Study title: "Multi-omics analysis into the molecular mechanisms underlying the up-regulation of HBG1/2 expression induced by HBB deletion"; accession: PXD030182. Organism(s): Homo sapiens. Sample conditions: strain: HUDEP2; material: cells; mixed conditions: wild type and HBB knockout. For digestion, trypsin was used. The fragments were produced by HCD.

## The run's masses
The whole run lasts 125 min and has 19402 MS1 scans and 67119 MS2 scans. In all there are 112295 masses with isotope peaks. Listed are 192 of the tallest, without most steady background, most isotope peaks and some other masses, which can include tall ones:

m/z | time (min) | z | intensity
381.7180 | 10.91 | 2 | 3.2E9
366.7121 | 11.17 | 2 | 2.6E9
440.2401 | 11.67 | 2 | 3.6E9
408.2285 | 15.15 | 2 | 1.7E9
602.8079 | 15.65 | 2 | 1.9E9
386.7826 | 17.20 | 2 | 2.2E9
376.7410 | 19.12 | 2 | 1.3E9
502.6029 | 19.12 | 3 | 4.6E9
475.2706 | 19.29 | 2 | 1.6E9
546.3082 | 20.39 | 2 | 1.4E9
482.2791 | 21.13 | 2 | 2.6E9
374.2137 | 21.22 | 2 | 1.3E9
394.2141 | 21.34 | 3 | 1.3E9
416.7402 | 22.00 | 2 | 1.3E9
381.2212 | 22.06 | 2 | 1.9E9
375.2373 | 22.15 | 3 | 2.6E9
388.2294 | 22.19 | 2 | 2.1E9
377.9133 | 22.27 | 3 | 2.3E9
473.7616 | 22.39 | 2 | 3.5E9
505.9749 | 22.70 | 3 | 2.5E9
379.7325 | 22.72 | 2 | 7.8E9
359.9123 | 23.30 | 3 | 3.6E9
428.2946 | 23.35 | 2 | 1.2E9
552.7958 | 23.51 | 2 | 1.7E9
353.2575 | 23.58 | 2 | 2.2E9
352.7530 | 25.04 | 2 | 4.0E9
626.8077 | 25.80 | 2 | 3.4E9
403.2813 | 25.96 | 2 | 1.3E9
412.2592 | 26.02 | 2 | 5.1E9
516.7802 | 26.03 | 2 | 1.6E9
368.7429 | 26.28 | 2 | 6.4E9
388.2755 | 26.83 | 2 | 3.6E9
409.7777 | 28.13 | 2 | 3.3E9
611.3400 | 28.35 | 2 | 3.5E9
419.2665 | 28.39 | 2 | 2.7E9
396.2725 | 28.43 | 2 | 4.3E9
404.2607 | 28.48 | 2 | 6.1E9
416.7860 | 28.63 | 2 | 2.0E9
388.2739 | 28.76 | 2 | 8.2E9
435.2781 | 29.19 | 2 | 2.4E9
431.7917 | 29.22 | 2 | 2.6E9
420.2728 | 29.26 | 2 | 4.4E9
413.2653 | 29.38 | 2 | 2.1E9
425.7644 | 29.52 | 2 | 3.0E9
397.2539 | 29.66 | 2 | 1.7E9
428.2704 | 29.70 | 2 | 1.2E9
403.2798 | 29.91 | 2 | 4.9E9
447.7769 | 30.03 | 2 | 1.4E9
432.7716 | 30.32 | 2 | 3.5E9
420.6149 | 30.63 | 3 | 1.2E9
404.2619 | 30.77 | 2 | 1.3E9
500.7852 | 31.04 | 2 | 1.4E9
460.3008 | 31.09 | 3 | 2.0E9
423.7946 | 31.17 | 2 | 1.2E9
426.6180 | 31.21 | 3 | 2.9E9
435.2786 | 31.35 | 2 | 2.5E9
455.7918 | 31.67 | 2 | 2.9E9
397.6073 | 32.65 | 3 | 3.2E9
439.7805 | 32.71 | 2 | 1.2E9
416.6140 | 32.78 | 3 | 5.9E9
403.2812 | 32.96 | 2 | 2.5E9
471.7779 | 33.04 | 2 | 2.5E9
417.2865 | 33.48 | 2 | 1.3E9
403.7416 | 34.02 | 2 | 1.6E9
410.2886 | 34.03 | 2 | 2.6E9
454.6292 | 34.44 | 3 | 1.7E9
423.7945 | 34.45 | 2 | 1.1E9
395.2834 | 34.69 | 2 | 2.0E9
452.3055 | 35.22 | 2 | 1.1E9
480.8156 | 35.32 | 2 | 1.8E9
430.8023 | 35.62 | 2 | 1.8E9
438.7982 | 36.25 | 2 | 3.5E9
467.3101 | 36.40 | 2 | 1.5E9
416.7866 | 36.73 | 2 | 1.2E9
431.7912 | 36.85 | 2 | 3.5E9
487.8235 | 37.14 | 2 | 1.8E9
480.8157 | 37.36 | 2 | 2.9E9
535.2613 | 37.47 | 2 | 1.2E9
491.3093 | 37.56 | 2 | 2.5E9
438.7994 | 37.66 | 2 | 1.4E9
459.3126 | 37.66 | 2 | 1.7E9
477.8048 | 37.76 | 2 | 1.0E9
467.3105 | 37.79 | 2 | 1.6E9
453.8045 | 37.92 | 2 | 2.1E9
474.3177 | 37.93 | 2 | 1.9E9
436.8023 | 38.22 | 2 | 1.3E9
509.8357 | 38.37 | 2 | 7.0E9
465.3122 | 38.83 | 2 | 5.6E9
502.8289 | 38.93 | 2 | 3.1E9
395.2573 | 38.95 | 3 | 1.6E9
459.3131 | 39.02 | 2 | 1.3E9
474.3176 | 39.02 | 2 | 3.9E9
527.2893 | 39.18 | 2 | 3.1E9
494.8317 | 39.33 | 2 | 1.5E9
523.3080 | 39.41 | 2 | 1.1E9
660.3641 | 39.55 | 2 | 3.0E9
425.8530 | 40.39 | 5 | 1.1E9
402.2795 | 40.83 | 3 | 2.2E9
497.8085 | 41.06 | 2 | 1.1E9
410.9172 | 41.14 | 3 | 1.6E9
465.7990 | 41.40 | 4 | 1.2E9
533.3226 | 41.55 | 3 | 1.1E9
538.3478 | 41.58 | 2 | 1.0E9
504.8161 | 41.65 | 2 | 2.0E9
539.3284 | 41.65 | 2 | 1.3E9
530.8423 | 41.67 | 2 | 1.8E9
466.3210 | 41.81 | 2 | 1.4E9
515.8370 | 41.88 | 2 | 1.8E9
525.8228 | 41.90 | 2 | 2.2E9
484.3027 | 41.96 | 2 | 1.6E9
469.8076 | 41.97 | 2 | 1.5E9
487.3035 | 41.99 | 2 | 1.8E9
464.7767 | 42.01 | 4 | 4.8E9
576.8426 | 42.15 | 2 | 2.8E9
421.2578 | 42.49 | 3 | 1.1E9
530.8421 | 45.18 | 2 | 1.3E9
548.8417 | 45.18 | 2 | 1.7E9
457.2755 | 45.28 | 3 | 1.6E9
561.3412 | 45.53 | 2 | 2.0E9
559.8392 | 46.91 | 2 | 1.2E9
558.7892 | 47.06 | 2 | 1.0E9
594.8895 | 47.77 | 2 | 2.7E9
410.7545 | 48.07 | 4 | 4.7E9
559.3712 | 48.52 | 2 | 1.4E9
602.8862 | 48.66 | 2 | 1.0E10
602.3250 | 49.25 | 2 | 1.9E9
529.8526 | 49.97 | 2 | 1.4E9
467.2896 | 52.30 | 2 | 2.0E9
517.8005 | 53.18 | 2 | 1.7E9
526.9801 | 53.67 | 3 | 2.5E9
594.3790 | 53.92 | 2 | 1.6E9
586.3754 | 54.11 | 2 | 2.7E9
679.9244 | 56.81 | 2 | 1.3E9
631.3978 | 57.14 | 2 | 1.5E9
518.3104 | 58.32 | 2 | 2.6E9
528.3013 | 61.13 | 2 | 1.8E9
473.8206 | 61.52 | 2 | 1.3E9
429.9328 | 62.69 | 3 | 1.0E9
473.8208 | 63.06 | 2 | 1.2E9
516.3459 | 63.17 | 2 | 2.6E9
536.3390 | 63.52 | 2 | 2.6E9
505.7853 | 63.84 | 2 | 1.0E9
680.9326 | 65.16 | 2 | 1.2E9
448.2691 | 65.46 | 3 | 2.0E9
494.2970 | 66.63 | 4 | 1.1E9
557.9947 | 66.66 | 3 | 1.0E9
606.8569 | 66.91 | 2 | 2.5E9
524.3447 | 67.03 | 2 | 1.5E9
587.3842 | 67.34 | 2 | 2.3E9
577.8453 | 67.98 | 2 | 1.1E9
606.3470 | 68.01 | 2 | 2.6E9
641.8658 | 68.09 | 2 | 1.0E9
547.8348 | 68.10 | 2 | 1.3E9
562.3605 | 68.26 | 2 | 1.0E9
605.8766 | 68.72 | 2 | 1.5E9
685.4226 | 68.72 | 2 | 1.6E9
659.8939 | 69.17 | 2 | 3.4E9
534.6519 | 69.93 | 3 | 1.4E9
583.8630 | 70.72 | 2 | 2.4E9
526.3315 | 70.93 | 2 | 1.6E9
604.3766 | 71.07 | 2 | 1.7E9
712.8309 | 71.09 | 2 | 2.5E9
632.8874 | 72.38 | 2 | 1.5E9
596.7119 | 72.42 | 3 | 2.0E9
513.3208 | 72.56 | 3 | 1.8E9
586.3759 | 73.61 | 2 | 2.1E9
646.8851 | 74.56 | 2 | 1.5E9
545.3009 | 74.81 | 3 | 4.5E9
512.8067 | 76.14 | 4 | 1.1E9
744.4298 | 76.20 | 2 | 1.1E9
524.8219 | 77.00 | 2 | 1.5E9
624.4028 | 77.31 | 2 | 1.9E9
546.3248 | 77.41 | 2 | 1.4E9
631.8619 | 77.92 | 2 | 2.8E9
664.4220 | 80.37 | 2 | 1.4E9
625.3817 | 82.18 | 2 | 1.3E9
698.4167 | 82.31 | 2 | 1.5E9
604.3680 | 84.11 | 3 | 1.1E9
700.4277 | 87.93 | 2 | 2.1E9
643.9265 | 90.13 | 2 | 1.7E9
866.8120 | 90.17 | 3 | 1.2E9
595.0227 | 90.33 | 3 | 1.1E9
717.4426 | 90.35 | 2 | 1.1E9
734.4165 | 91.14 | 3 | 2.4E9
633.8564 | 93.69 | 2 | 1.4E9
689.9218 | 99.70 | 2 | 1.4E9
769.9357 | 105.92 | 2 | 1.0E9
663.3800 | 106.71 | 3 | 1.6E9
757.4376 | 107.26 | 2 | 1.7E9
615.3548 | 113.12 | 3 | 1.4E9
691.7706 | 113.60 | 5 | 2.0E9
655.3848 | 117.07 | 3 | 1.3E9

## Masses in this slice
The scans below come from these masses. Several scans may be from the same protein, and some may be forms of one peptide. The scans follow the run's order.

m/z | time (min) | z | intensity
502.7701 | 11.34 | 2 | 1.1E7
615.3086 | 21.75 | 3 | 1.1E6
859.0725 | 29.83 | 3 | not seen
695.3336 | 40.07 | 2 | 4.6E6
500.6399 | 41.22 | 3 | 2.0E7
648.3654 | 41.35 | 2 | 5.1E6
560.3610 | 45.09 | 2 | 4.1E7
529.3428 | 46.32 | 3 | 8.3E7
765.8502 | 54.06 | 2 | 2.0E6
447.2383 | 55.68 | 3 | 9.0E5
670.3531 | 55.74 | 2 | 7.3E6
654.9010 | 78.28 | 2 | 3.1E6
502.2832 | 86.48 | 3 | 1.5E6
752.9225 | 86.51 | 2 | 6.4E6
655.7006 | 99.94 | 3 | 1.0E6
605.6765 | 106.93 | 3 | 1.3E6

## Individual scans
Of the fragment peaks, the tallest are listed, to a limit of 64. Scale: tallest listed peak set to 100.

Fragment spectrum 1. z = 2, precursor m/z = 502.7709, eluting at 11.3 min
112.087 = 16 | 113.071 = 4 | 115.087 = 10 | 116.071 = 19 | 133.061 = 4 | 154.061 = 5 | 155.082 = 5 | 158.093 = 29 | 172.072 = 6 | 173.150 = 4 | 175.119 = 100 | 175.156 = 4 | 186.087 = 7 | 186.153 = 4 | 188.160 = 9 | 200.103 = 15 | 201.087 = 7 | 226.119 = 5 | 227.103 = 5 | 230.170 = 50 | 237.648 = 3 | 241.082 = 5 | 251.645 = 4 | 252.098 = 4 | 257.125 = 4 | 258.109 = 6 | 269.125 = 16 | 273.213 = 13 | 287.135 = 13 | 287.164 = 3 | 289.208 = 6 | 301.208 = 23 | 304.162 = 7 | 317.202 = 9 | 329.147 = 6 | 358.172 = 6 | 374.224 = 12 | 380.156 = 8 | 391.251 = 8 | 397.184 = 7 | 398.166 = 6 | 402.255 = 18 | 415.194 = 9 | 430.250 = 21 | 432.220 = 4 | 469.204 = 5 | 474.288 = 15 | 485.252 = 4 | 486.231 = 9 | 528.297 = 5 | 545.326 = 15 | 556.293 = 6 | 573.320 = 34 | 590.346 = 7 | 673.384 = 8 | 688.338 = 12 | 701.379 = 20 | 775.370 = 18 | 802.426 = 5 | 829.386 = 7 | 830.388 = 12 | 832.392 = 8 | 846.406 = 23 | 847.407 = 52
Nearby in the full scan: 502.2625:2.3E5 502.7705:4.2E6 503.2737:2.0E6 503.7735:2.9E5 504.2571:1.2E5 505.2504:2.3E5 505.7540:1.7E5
Peptide: (tmt)-SGQAQER
How sure: good, 95%
Could also be: nothing close
Source protein: Apolipoprotein B receptor (APOBR, Q0VD83)
Fragment ions: 175.119 [y1], 304.162 [y2], 432.220 [y3], 688.338 [y6], 317.202 [b1], 374.224 [b2], 573.320 [b4], 701.379 [b5], 158.093 [y1-NH3], 287.135 [y2-NH3], 415.194 [y3-NH3], 486.231 [y4-NH3], 485.252 [b3-NH3], 556.293 [b4-NH3], 289.208 [a1], 474.288 [a3], 545.326 [a4], 673.384 [a5], 257.125 [internal GQA], 329.147 [internal AQE], 112.087 [immonium R-NH3], 230.170 [whole tag]

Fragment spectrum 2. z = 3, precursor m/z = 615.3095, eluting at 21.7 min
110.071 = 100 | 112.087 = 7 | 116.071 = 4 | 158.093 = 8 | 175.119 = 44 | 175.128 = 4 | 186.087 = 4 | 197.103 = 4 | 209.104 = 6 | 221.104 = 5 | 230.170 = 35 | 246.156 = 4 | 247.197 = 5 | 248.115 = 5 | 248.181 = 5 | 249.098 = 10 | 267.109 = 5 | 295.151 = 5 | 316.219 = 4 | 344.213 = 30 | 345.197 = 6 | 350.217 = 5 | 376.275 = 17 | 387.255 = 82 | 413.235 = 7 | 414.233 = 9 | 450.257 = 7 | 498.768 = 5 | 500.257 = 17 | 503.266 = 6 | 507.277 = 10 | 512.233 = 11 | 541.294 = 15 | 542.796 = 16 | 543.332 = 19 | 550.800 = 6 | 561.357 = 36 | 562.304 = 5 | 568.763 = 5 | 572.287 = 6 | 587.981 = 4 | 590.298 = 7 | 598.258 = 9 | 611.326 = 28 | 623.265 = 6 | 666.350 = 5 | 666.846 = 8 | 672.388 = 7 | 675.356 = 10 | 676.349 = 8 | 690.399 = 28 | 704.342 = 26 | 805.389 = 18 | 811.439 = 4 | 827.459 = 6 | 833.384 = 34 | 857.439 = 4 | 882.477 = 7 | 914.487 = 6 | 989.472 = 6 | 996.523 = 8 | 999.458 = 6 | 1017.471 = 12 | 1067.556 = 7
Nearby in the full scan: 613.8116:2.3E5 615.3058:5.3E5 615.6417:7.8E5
Peptide: (tmt)-DGTSNEPSHEGQK(tmt)
How sure: firm, 99%
Could also be: nothing close
Source protein: IQ domain-containing protein C (IQCC, Q4KMZ1)
Fragment ions: 376.275 [y1], 561.357 [y3], 690.399 [y4], 827.459 [y5], 414.233 [y5^2], 914.487 [y6], 345.197 [b1], 503.266 [b3], 590.298 [b4], 704.342 [b5], 833.384 [b6], 1017.471 [b8], 672.388 [y4-H2O], 572.287 [b4-H2O], 999.458 [b8-H2O], 568.763 [b9-H2O^2], 562.304 [a4], 676.349 [a5], 805.389 [a6], 989.472 [a8], 110.071 [immonium H], 230.170 [whole tag]

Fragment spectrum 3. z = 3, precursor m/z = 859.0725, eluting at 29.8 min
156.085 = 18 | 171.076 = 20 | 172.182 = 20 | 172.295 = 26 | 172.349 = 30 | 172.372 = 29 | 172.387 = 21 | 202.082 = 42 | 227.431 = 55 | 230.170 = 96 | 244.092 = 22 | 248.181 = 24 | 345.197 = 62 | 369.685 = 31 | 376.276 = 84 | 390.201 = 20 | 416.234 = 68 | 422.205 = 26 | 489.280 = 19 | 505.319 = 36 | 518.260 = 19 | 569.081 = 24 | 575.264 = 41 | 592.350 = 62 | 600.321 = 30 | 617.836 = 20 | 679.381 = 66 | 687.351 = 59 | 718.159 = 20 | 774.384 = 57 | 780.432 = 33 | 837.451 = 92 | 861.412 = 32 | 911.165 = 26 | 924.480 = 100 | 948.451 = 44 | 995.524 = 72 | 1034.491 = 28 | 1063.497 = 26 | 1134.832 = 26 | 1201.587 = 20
Peptide: (tmt)-DAPSSSSSNSTSNEASGTSSEK(tmt)
How sure: firm, 99%
Could also be: nothing close
Source protein: Zinc finger and BTB domain-containing protein 11 (ZBTB11, O95625)
Fragment ions: 376.276 [y1], 505.319 [y2], 592.350 [y3], 679.381 [y4], 780.432 [y5], 837.451 [y6], 924.480 [y7], 995.524 [y8], 345.197 [b1], 416.234 [b2], 600.321 [b4], 687.351 [b5], 774.384 [b6], 861.412 [b7], 948.451 [b8], 202.082 [internal SN], 244.092 [internal NE], 230.170 [whole tag]

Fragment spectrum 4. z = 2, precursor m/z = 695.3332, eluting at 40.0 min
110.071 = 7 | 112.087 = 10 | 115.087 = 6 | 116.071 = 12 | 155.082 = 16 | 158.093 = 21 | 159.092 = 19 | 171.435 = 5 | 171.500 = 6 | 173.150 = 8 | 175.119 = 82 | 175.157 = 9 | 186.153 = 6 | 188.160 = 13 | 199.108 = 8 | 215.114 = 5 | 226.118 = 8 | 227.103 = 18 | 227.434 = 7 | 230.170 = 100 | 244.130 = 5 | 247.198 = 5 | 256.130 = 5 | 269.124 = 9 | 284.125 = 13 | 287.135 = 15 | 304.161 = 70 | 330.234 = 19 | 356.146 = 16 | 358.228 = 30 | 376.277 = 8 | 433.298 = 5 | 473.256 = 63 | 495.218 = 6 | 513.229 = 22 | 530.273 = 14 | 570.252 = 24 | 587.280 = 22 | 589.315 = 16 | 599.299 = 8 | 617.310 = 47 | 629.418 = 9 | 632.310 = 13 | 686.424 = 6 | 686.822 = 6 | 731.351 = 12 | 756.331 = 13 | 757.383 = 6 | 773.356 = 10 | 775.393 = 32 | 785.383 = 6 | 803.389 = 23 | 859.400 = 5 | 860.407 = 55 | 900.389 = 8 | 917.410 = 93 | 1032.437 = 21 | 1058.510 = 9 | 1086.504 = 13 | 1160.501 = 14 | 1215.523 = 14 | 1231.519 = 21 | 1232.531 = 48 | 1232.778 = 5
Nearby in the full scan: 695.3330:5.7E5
Peptide: no reliable match

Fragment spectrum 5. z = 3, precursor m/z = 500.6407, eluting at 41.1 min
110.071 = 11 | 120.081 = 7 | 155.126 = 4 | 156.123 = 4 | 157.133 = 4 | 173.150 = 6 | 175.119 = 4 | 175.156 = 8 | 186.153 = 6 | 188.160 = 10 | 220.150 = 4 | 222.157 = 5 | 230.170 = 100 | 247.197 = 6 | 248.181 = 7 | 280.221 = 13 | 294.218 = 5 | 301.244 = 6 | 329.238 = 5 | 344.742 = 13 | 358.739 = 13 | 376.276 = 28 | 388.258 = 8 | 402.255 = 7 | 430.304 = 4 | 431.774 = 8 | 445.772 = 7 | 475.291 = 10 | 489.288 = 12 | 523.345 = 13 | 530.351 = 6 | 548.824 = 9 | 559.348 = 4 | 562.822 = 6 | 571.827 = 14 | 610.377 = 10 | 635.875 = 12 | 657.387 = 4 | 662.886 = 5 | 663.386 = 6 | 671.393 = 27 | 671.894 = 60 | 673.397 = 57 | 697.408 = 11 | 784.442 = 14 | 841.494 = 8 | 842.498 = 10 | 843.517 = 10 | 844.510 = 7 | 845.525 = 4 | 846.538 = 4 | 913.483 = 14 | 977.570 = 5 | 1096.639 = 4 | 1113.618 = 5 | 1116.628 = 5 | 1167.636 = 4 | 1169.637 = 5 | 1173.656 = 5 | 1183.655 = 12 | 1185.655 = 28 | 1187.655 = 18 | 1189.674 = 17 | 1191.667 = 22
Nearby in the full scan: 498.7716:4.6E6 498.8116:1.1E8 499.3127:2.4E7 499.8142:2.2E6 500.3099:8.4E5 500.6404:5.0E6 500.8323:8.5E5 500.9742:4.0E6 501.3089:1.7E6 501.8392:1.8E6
Peptide: (tmt)-K(tmt)ESSSFK(tmt)
How sure: firm, 99%
Could also be: nothing close
Source protein: Islet cell autoantigen 1 (ICA1, Q05084)
Fragment ions: 376.276 [y1], 523.345 [y2], 610.377 [y3], 697.408 [y4], 784.442 [y5], 913.483 [y6], 294.218 [b1^2], 358.739 [b2^2], 402.255 [b3^2], 445.772 [b4^2], 977.570 [b5], 489.288 [b5^2], 562.822 [b6^2], 120.081 [immonium F], 230.170 [whole tag]

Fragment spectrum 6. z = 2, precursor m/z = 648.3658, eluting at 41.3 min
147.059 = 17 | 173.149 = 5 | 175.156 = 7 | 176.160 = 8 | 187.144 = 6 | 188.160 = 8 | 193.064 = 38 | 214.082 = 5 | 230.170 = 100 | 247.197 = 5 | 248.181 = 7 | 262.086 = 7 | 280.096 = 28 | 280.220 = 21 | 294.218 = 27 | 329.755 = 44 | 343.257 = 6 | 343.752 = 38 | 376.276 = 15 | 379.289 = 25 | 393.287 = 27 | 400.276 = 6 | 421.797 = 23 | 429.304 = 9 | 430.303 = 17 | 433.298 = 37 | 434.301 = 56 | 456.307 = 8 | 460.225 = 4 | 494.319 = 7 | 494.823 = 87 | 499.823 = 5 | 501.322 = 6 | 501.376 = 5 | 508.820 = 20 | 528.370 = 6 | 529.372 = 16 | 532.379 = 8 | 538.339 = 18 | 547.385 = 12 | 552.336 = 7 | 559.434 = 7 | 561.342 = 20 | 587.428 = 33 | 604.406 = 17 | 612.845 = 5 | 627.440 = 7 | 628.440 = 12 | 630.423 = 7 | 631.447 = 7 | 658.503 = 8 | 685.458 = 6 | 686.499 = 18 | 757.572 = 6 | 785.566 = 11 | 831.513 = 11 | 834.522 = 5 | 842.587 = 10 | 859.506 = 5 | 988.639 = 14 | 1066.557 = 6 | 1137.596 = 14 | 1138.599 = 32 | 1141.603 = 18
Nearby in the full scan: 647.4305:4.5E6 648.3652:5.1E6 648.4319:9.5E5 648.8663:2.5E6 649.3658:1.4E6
Peptide: [+229.1629]-K[+229.1629]VVGC[+71.0371]SC[+71.0371]
How sure: good, 90%
Could also be: nothing close
Source protein: Small ribosomal subunit protein eS12 (RPS12, P25398)
Fragment ions: 193.064 [y1], 280.096 [y2], 587.428 [b1], 686.499 [b2], 785.566 [b3], 842.587 [b4], 421.797 [b4^2], 508.820 [b5^2], 552.336 [b6^2], 262.086 [y2-H2O], 559.434 [a1], 658.503 [a2], 757.572 [a3], 230.170 [whole tag]

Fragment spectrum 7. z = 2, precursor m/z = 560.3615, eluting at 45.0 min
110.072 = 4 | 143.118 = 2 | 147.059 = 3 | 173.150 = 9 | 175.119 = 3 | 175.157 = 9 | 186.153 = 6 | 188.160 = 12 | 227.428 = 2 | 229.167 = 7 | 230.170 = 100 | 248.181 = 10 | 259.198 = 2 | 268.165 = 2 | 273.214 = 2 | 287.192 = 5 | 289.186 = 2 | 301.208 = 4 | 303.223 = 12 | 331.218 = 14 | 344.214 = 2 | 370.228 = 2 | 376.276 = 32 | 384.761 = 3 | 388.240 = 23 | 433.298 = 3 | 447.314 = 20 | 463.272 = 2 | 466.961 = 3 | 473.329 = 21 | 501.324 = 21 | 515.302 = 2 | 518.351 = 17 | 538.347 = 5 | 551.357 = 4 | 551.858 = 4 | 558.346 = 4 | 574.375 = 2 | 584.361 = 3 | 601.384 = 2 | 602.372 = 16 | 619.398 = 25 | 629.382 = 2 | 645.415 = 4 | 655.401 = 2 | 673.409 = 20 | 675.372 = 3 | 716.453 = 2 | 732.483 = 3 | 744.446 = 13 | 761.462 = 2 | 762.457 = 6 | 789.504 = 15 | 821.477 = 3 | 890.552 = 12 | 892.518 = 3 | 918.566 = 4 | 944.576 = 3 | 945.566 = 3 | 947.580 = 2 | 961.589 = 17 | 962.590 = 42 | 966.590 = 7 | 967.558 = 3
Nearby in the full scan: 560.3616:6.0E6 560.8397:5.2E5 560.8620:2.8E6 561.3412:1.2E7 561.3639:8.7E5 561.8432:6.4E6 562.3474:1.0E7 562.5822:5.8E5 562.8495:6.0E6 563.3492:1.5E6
Peptide: (tmt)-TGITAAK(tmt)
How sure: firm, 99%
Could also be: nothing close
Source protein: Carnitine O-palmitoyltransferase 2, mitochondrial (CPT2, P23786)
Fragment ions: 376.276 [y1], 447.314 [y2], 518.351 [y3], 619.398 [y4], 732.483 [y5], 789.504 [y6], 331.218 [b1], 388.240 [b2], 501.324 [b3], 602.372 [b4], 673.409 [b5], 744.446 [b6], 601.384 [y4-H2O], 370.228 [b2-H2O], 584.361 [b4-H2O], 655.401 [b5-H2O], 303.223 [a1], 473.329 [a3], 574.375 [a4], 645.415 [a5], 716.453 [a6], 551.357 [parent-H2O^2], 230.170 [whole tag], 551.858 [parent-H2O^2 isotope]

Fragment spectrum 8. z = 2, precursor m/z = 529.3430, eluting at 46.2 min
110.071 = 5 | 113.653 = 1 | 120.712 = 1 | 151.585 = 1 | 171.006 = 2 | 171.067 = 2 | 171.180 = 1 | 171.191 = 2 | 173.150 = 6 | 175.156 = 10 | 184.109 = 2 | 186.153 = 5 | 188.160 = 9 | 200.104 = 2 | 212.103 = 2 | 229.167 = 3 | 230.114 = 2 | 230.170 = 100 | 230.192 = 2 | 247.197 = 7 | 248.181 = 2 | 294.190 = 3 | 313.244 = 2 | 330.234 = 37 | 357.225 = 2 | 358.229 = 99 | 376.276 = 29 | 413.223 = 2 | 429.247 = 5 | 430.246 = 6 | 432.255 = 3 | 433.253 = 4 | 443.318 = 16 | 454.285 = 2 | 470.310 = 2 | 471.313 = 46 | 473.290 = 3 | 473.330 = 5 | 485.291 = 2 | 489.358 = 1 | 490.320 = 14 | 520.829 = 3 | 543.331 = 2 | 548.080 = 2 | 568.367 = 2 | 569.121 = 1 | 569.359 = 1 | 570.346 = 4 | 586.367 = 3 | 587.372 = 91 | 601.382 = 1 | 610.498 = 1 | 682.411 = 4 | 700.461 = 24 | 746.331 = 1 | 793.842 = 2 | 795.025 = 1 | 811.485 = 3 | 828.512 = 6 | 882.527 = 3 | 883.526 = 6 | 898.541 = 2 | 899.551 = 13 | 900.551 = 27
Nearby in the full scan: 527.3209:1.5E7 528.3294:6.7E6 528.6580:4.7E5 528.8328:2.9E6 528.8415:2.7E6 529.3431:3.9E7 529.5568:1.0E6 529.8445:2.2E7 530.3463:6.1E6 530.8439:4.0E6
Peptide: no confident match

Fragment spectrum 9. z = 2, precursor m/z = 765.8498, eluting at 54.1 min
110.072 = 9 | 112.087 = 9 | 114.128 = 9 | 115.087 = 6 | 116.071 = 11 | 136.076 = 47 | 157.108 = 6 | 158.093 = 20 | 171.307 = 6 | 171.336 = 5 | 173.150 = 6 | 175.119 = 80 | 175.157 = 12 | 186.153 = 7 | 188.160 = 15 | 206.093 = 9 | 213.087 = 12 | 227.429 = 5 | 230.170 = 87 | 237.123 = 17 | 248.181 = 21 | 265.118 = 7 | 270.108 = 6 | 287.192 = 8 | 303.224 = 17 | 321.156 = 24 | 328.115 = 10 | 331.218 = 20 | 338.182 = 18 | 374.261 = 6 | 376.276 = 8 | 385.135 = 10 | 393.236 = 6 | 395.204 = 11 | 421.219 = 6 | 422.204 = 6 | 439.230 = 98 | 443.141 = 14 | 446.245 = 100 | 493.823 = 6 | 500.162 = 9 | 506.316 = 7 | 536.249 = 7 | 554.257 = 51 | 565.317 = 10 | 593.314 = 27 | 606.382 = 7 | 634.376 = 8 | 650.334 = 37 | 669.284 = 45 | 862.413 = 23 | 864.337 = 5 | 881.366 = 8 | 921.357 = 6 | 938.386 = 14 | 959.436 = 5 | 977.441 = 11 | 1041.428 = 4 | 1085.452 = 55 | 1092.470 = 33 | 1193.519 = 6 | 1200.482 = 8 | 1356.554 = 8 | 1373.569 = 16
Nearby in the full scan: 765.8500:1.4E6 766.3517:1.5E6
Peptide: (tmt)-TDFGPDDDTYR
How sure: firm, 99%
Could also be: nothing close
Source protein: Zinc finger and BTB domain-containing protein 11 (ZBTB11, O95625)
Fragment ions: 175.119 [y1], 338.182 [y2], 439.230 [y3], 554.257 [y4], 669.284 [y5], 881.366 [y7], 938.386 [y8], 1085.452 [y9], 1200.482 [y10], 331.218 [b1], 446.245 [b2], 593.314 [b3], 650.334 [b4], 862.413 [b6], 977.441 [b7], 1092.470 [b8], 1193.519 [b9], 157.108 [y1-H2O], 158.093 [y1-NH3], 321.156 [y2-NH3], 421.219 [y3-H2O], 422.204 [y3-NH3], 536.249 [y4-H2O], 864.337 [y7-NH3], 921.357 [y8-NH3], 959.436 [b7-H2O], 303.224 [a1], 565.317 [a3], 213.087 [internal PD], 237.123 [internal TY-CO], 265.118 [internal TY], 270.108 [internal GPD], 328.115 [internal PDD], 385.135 [internal GPDD], 443.141 [internal PDDD], 112.087 [immonium R-NH3], 136.076 [immonium Y], 230.170 [whole tag]

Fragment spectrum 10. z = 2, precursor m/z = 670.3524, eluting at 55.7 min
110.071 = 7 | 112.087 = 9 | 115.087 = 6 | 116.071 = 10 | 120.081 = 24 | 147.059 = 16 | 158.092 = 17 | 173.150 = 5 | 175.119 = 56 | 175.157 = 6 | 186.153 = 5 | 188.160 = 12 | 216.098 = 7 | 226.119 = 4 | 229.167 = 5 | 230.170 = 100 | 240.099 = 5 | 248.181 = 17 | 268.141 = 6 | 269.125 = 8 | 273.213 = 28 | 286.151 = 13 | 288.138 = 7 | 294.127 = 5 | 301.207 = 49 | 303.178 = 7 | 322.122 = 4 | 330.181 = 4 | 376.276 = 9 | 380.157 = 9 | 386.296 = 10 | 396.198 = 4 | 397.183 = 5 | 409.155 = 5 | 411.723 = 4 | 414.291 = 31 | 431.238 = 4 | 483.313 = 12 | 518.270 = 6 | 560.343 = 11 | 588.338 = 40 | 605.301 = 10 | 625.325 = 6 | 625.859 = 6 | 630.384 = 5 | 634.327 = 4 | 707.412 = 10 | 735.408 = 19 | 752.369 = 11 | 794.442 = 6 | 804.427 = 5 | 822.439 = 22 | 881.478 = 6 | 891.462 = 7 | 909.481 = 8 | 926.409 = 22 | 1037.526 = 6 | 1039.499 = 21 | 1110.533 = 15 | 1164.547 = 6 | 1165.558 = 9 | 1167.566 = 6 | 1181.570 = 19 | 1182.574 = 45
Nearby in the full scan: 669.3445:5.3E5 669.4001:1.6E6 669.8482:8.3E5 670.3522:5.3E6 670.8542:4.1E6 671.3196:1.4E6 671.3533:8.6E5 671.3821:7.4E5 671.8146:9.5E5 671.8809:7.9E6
Peptide: [+229.1629]-ALC[+71.0371]FSSQQR
How sure: good, 90%
Could also be: nothing close
Source protein: Islet cell autoantigen 1 (ICA1, Q05084)
Fragment ions: 175.119 [y1], 303.178 [y2], 431.238 [y3], 518.270 [y4], 605.301 [y5], 752.369 [y6], 926.409 [y7], 1039.499 [y8], 301.207 [b1], 414.291 [b2], 588.338 [b3], 735.408 [b4], 822.439 [b5], 1037.526 [b7], 158.092 [y1-NH3], 286.151 [y2-NH3], 804.427 [b5-H2O], 891.462 [b6-H2O], 273.213 [a1], 386.296 [a2], 560.343 [a3], 707.412 [a4], 794.442 [a5], 216.098 [internal SQ], 288.138 [internal LC[+71.0371]], 294.127 [internal C[+71.0371]F-CO], 322.122 [internal C[+71.0371]F], 409.155 [internal C[+71.0371]FS], 112.087 [immonium R-NH3], 120.081 [immonium F], 230.170 [whole tag]

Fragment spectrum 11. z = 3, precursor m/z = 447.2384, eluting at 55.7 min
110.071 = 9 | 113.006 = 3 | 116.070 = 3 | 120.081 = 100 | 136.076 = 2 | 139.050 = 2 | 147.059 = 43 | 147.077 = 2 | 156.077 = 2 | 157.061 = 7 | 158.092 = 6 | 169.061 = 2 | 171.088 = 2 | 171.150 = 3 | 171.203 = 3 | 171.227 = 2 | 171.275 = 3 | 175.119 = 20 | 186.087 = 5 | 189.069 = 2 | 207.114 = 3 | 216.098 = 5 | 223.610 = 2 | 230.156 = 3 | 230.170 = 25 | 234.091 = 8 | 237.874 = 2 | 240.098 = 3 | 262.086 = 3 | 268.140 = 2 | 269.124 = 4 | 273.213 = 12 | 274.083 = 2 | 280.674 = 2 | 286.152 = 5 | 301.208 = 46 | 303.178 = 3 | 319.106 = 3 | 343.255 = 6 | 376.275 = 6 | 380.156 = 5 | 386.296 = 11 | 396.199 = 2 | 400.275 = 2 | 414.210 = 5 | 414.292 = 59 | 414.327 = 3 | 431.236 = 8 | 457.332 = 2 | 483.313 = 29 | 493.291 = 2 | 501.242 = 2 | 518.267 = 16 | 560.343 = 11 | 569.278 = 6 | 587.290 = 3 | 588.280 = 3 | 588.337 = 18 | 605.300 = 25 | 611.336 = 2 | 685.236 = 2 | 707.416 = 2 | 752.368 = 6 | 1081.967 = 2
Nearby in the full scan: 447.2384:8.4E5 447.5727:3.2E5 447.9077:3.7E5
Same neutral mass as scan 10, in a different charge state and at about the same time. Shared peaks include that scan's b2, b3, y1, y2, y3, y4, y5 and y6.
Peptide: [+229.1629]-ALC[+71.0371]FSSQQR
How sure: good, 90%
Could also be: nothing close
Source protein: Islet cell autoantigen 1 (ICA1, Q05084)
Fragment ions: 175.119 [y1], 303.178 [y2], 431.236 [y3], 518.267 [y4], 605.300 [y5], 752.368 [y6], 301.208 [b1], 414.292 [b2], 588.337 [b3], 158.092 [y1-NH3], 286.152 [y2-NH3], 414.210 [y3-NH3], 501.242 [y4-NH3], 587.290 [y5-H2O], 273.213 [a1], 386.296 [a2], 560.343 [a3], 216.098 [internal SQ], 120.081 [immonium F], 230.170 [whole tag]

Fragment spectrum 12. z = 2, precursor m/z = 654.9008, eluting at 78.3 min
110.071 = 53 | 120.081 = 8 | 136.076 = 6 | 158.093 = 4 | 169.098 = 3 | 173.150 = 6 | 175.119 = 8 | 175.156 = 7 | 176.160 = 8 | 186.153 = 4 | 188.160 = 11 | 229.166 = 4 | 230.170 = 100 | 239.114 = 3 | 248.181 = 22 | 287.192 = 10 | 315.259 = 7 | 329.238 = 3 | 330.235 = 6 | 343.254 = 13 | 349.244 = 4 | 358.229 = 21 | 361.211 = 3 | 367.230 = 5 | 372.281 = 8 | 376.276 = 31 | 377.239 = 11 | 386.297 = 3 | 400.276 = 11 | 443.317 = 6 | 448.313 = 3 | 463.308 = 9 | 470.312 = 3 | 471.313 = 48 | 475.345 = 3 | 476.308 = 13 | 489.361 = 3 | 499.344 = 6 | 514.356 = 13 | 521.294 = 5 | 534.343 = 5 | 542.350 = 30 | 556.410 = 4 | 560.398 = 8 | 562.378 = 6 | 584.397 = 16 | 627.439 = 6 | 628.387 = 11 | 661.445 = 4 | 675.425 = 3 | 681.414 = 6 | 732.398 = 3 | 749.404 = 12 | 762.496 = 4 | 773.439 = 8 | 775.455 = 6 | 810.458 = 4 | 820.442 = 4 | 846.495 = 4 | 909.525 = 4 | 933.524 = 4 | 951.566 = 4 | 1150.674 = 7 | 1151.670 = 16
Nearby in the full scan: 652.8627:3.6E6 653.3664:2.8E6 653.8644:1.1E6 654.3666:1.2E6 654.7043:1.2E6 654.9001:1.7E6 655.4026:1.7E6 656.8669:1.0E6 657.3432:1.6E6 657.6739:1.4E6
Peptide: (tmt)-GIVEFASK(tmt)
How sure: good, 90%
Could also be: nothing close
Fragment ions: 376.276 [y1], 463.308 [y2], 534.343 [y3], 681.414 [y4], 810.458 [y5], 909.525 [y6], 287.192 [b1], 400.276 [b2], 499.344 [b3], 628.387 [b4], 775.455 [b5], 846.495 [b6], 933.524 [b7], 372.281 [a2], 120.081 [immonium F], 230.170 [whole tag]
Looks chimeric with: (tmt)-QYLDALK(tmt)/2 at m/z 654.90, with 489.361 [y2], 521.294 [b2], 560.398 [y3], 675.425 [y4], 749.404 [b4], 820.442 [b5], 951.566 [y6]

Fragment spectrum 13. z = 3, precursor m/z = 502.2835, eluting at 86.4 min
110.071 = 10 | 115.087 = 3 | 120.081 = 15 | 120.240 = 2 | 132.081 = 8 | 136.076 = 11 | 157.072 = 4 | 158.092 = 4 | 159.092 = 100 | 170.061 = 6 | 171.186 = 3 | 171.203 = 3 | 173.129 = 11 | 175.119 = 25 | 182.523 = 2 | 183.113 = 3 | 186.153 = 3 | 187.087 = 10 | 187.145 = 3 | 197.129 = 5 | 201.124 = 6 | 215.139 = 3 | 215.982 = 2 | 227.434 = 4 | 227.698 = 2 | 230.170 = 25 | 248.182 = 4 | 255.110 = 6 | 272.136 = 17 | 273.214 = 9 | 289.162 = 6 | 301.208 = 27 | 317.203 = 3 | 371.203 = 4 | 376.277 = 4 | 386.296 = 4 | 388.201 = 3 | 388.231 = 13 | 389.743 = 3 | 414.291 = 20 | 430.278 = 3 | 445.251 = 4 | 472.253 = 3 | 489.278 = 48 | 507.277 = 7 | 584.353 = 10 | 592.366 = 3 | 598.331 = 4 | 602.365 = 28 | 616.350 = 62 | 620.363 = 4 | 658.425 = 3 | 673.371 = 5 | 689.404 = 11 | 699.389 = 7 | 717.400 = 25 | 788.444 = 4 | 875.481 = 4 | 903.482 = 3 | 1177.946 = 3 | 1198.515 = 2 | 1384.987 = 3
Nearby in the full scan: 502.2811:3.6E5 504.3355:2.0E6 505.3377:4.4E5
Peptide: (tmt)-AISDTWLTVNR
How sure: firm, 99%
Could also be: nothing close
Source protein: Islet cell autoantigen 1 (ICA1, Q05084)
Fragment ions: 175.119 [y1], 289.162 [y2], 388.231 [y3], 489.278 [y4], 602.365 [y5], 788.444 [y6], 445.251 [y7^2], 301.208 [b1], 414.291 [b2], 616.350 [b4], 717.400 [b5], 903.482 [b6], 158.092 [y1-NH3], 272.136 [y2-NH3], 371.203 [y3-NH3], 472.253 [y4-NH3], 584.353 [y5-H2O], 699.389 [b5-H2O], 273.214 [a1], 386.296 [a2], 689.404 [a5], 875.481 [a6], 173.129 [internal IS-CO], 183.113 [internal IS-H2O], 187.145 [internal LT-CO], 197.129 [internal LT-H2O], 201.124 [internal IS], 215.139 [internal LT], 159.092 [immonium W], 230.170 [whole tag]

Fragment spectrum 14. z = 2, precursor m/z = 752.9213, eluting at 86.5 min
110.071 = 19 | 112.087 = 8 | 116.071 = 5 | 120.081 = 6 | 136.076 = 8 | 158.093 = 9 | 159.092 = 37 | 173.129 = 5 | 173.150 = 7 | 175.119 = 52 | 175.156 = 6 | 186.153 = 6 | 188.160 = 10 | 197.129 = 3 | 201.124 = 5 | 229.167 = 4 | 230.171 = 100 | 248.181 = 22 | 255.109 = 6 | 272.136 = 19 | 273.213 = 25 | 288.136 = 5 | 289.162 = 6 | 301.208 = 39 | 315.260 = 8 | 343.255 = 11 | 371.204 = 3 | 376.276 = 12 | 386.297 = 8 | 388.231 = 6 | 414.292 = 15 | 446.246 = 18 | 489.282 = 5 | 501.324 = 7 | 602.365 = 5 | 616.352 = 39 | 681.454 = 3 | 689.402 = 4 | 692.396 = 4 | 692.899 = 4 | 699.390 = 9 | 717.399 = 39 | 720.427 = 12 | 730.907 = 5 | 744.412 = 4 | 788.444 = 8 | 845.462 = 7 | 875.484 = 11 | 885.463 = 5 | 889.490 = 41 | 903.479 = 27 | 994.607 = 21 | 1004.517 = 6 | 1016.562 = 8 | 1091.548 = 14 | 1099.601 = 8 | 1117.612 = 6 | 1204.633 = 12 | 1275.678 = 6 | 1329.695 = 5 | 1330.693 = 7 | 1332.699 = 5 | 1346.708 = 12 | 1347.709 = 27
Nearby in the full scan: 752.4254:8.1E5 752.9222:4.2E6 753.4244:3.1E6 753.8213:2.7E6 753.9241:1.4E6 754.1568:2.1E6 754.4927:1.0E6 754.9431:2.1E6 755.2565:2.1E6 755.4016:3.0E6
Same neutral mass as scan 13, in a different charge state and at about the same time. Shared peaks include scan 13's b5, b6, y1, y2, y3, y4, y5 and y6.
Peptide: (tmt)-AISDTWLTVNR
How sure: firm, 99%
Could also be: nothing close
Source protein: Islet cell autoantigen 1 (ICA1, Q05084)
Fragment ions: 175.119 [y1], 289.162 [y2], 388.231 [y3], 489.282 [y4], 602.365 [y5], 788.444 [y6], 889.490 [y7], 1004.517 [y8], 1091.548 [y9], 1204.633 [y10], 301.208 [b1], 414.292 [b2], 501.324 [b3], 616.352 [b4], 717.399 [b5], 903.479 [b6], 1016.562 [b7], 1117.612 [b8], 158.093 [y1-NH3], 272.136 [y2-NH3], 371.204 [y3-NH3], 699.390 [b5-H2O], 885.463 [b6-H2O], 1099.601 [b8-H2O], 273.213 [a1], 386.297 [a2], 689.402 [a5], 875.484 [a6], 744.412 [parent-NH3^2], 173.129 [internal IS-CO], 201.124 [internal IS], 288.136 [internal TW], 112.087 [immonium R-NH3], 159.092 [immonium W], 230.171 [whole tag]

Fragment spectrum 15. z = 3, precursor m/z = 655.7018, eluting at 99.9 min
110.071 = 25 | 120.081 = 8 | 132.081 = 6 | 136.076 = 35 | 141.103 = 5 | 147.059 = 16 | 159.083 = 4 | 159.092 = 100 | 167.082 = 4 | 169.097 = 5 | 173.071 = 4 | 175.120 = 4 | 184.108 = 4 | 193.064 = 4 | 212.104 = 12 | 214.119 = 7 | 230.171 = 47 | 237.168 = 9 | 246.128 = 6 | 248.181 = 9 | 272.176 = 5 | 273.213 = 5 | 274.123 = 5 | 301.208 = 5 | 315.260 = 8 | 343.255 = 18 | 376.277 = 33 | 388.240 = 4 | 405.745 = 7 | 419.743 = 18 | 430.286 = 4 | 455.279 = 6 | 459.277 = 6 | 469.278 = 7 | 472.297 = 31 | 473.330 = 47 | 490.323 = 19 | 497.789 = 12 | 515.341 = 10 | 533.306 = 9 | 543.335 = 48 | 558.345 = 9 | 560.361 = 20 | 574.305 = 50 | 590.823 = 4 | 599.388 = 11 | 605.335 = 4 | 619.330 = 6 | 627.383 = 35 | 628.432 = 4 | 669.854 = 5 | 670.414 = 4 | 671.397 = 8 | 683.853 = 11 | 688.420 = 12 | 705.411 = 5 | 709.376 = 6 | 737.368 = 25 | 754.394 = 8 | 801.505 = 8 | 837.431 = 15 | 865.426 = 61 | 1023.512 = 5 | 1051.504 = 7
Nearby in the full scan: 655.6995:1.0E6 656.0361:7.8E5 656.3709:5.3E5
Peptide: (tmt)-ASADYQWLLQSPK(tmt)
How sure: firm, 99%
Could also be: nothing close
Source protein: GPI ethanolamine phosphate transferase 3, catalytic subunit (PIGO, Q8TEQ8)
Fragment ions: 376.277 [y1], 473.330 [y2], 237.168 [y2^2], 560.361 [y3], 688.420 [y4], 801.505 [y5], 301.208 [b1], 388.240 [b2], 459.277 [b3], 574.305 [b4], 737.368 [b5], 865.426 [b6], 1051.504 [b7], 543.335 [y3-NH3], 670.414 [y4-H2O], 671.397 [y4-NH3], 273.213 [a1], 709.376 [a5], 837.431 [a6], 1023.512 [a7], 136.076 [immonium Y], 159.092 [immonium W], 230.171 [whole tag]

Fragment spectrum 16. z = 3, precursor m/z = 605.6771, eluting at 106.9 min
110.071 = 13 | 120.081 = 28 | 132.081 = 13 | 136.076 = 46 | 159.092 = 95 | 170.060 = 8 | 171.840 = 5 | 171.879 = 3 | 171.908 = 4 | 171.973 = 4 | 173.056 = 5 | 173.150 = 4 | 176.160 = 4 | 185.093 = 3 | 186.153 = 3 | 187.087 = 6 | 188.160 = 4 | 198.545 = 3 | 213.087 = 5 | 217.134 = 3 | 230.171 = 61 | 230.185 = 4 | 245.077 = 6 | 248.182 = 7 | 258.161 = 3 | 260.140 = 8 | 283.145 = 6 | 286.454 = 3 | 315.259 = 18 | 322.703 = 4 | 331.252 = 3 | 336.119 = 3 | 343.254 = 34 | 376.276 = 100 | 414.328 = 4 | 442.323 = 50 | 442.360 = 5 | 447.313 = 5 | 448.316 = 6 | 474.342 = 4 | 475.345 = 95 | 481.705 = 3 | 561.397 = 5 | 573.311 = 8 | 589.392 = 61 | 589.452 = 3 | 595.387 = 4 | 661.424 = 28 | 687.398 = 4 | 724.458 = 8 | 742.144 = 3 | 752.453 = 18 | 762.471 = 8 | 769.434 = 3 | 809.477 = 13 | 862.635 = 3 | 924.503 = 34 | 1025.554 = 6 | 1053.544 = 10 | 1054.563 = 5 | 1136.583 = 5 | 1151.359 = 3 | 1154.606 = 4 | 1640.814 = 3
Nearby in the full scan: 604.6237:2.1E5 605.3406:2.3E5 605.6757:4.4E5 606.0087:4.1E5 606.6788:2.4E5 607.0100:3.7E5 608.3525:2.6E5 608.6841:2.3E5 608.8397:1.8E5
Peptide: (tmt)-IVFYGDETWVK(tmt)
How sure: firm, 99%
Could also be: nothing close
Source protein: GPI ethanolamine phosphate transferase 2, catalytic subunit (PIGG, Q5H8A4)
Fragment ions: 376.276 [y1], 475.345 [y2], 661.424 [y3], 762.471 [y4], 343.254 [b1], 442.323 [b2], 589.392 [b3], 752.453 [b4], 809.477 [b5], 924.503 [b6], 1053.544 [b7], 322.703 [y3-NH3^2], 1136.583 [b8-H2O], 315.259 [a1], 414.328 [a2], 561.397 [a3], 724.458 [a4], 1025.554 [a7], 173.056 [internal GD], 245.077 [internal DE], 336.119 [internal YGD], 120.081 [immonium F], 136.076 [immonium Y], 159.092 [immonium W], 230.171 [whole tag]

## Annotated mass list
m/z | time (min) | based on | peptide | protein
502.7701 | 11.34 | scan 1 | (tmt)-SGQAQER | APOBR
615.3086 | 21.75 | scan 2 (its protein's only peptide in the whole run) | (tmt)-DGTSNEPSHEGQK(tmt) | IQCC (rests on one peptide)
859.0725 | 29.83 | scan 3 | (tmt)-DAPSSSSSNSTSNEASGTSSEK(tmt) | ZBTB11
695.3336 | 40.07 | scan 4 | unknown | -
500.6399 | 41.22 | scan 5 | (tmt)-K(tmt)ESSSFK(tmt) | ICA1
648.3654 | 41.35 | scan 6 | [+229.1629]-K[+229.1629]VVGC[+71.0371]SC[+71.0371] | RPS12
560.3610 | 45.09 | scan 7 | (tmt)-TGITAAK(tmt) | CPT2
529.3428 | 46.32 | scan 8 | unknown | -
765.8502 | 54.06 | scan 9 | (tmt)-TDFGPDDDTYR | ZBTB11
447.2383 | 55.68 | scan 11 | [+229.1629]-ALC[+71.0371]FSSQQR | ICA1
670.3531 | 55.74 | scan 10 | [+229.1629]-ALC[+71.0371]FSSQQR | ICA1
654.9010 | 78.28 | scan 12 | (tmt)-GIVEFASK(tmt) | -
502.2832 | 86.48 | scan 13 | (tmt)-AISDTWLTVNR | ICA1
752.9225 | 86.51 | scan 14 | (tmt)-AISDTWLTVNR | ICA1
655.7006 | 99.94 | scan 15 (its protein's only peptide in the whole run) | (tmt)-ASADYQWLLQSPK(tmt) | PIGO (rests on one peptide)
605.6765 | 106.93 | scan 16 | (tmt)-IVFYGDETWVK(tmt) | PIGG

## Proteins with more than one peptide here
- Scans 3 and 9: 2 peptides of Zinc finger and BTB domain-containing protein 11 (ZBTB11, O95625). These scans cover residues 494-504 and 623-644 of its 1053 residues.
- Scans 5, 10, 11, 13 and 14: 3 peptides of Islet cell autoantigen 1 (ICA1, Q05084). These scans cover residues 119-127, 148-158 and 312-318 of its 483 residues.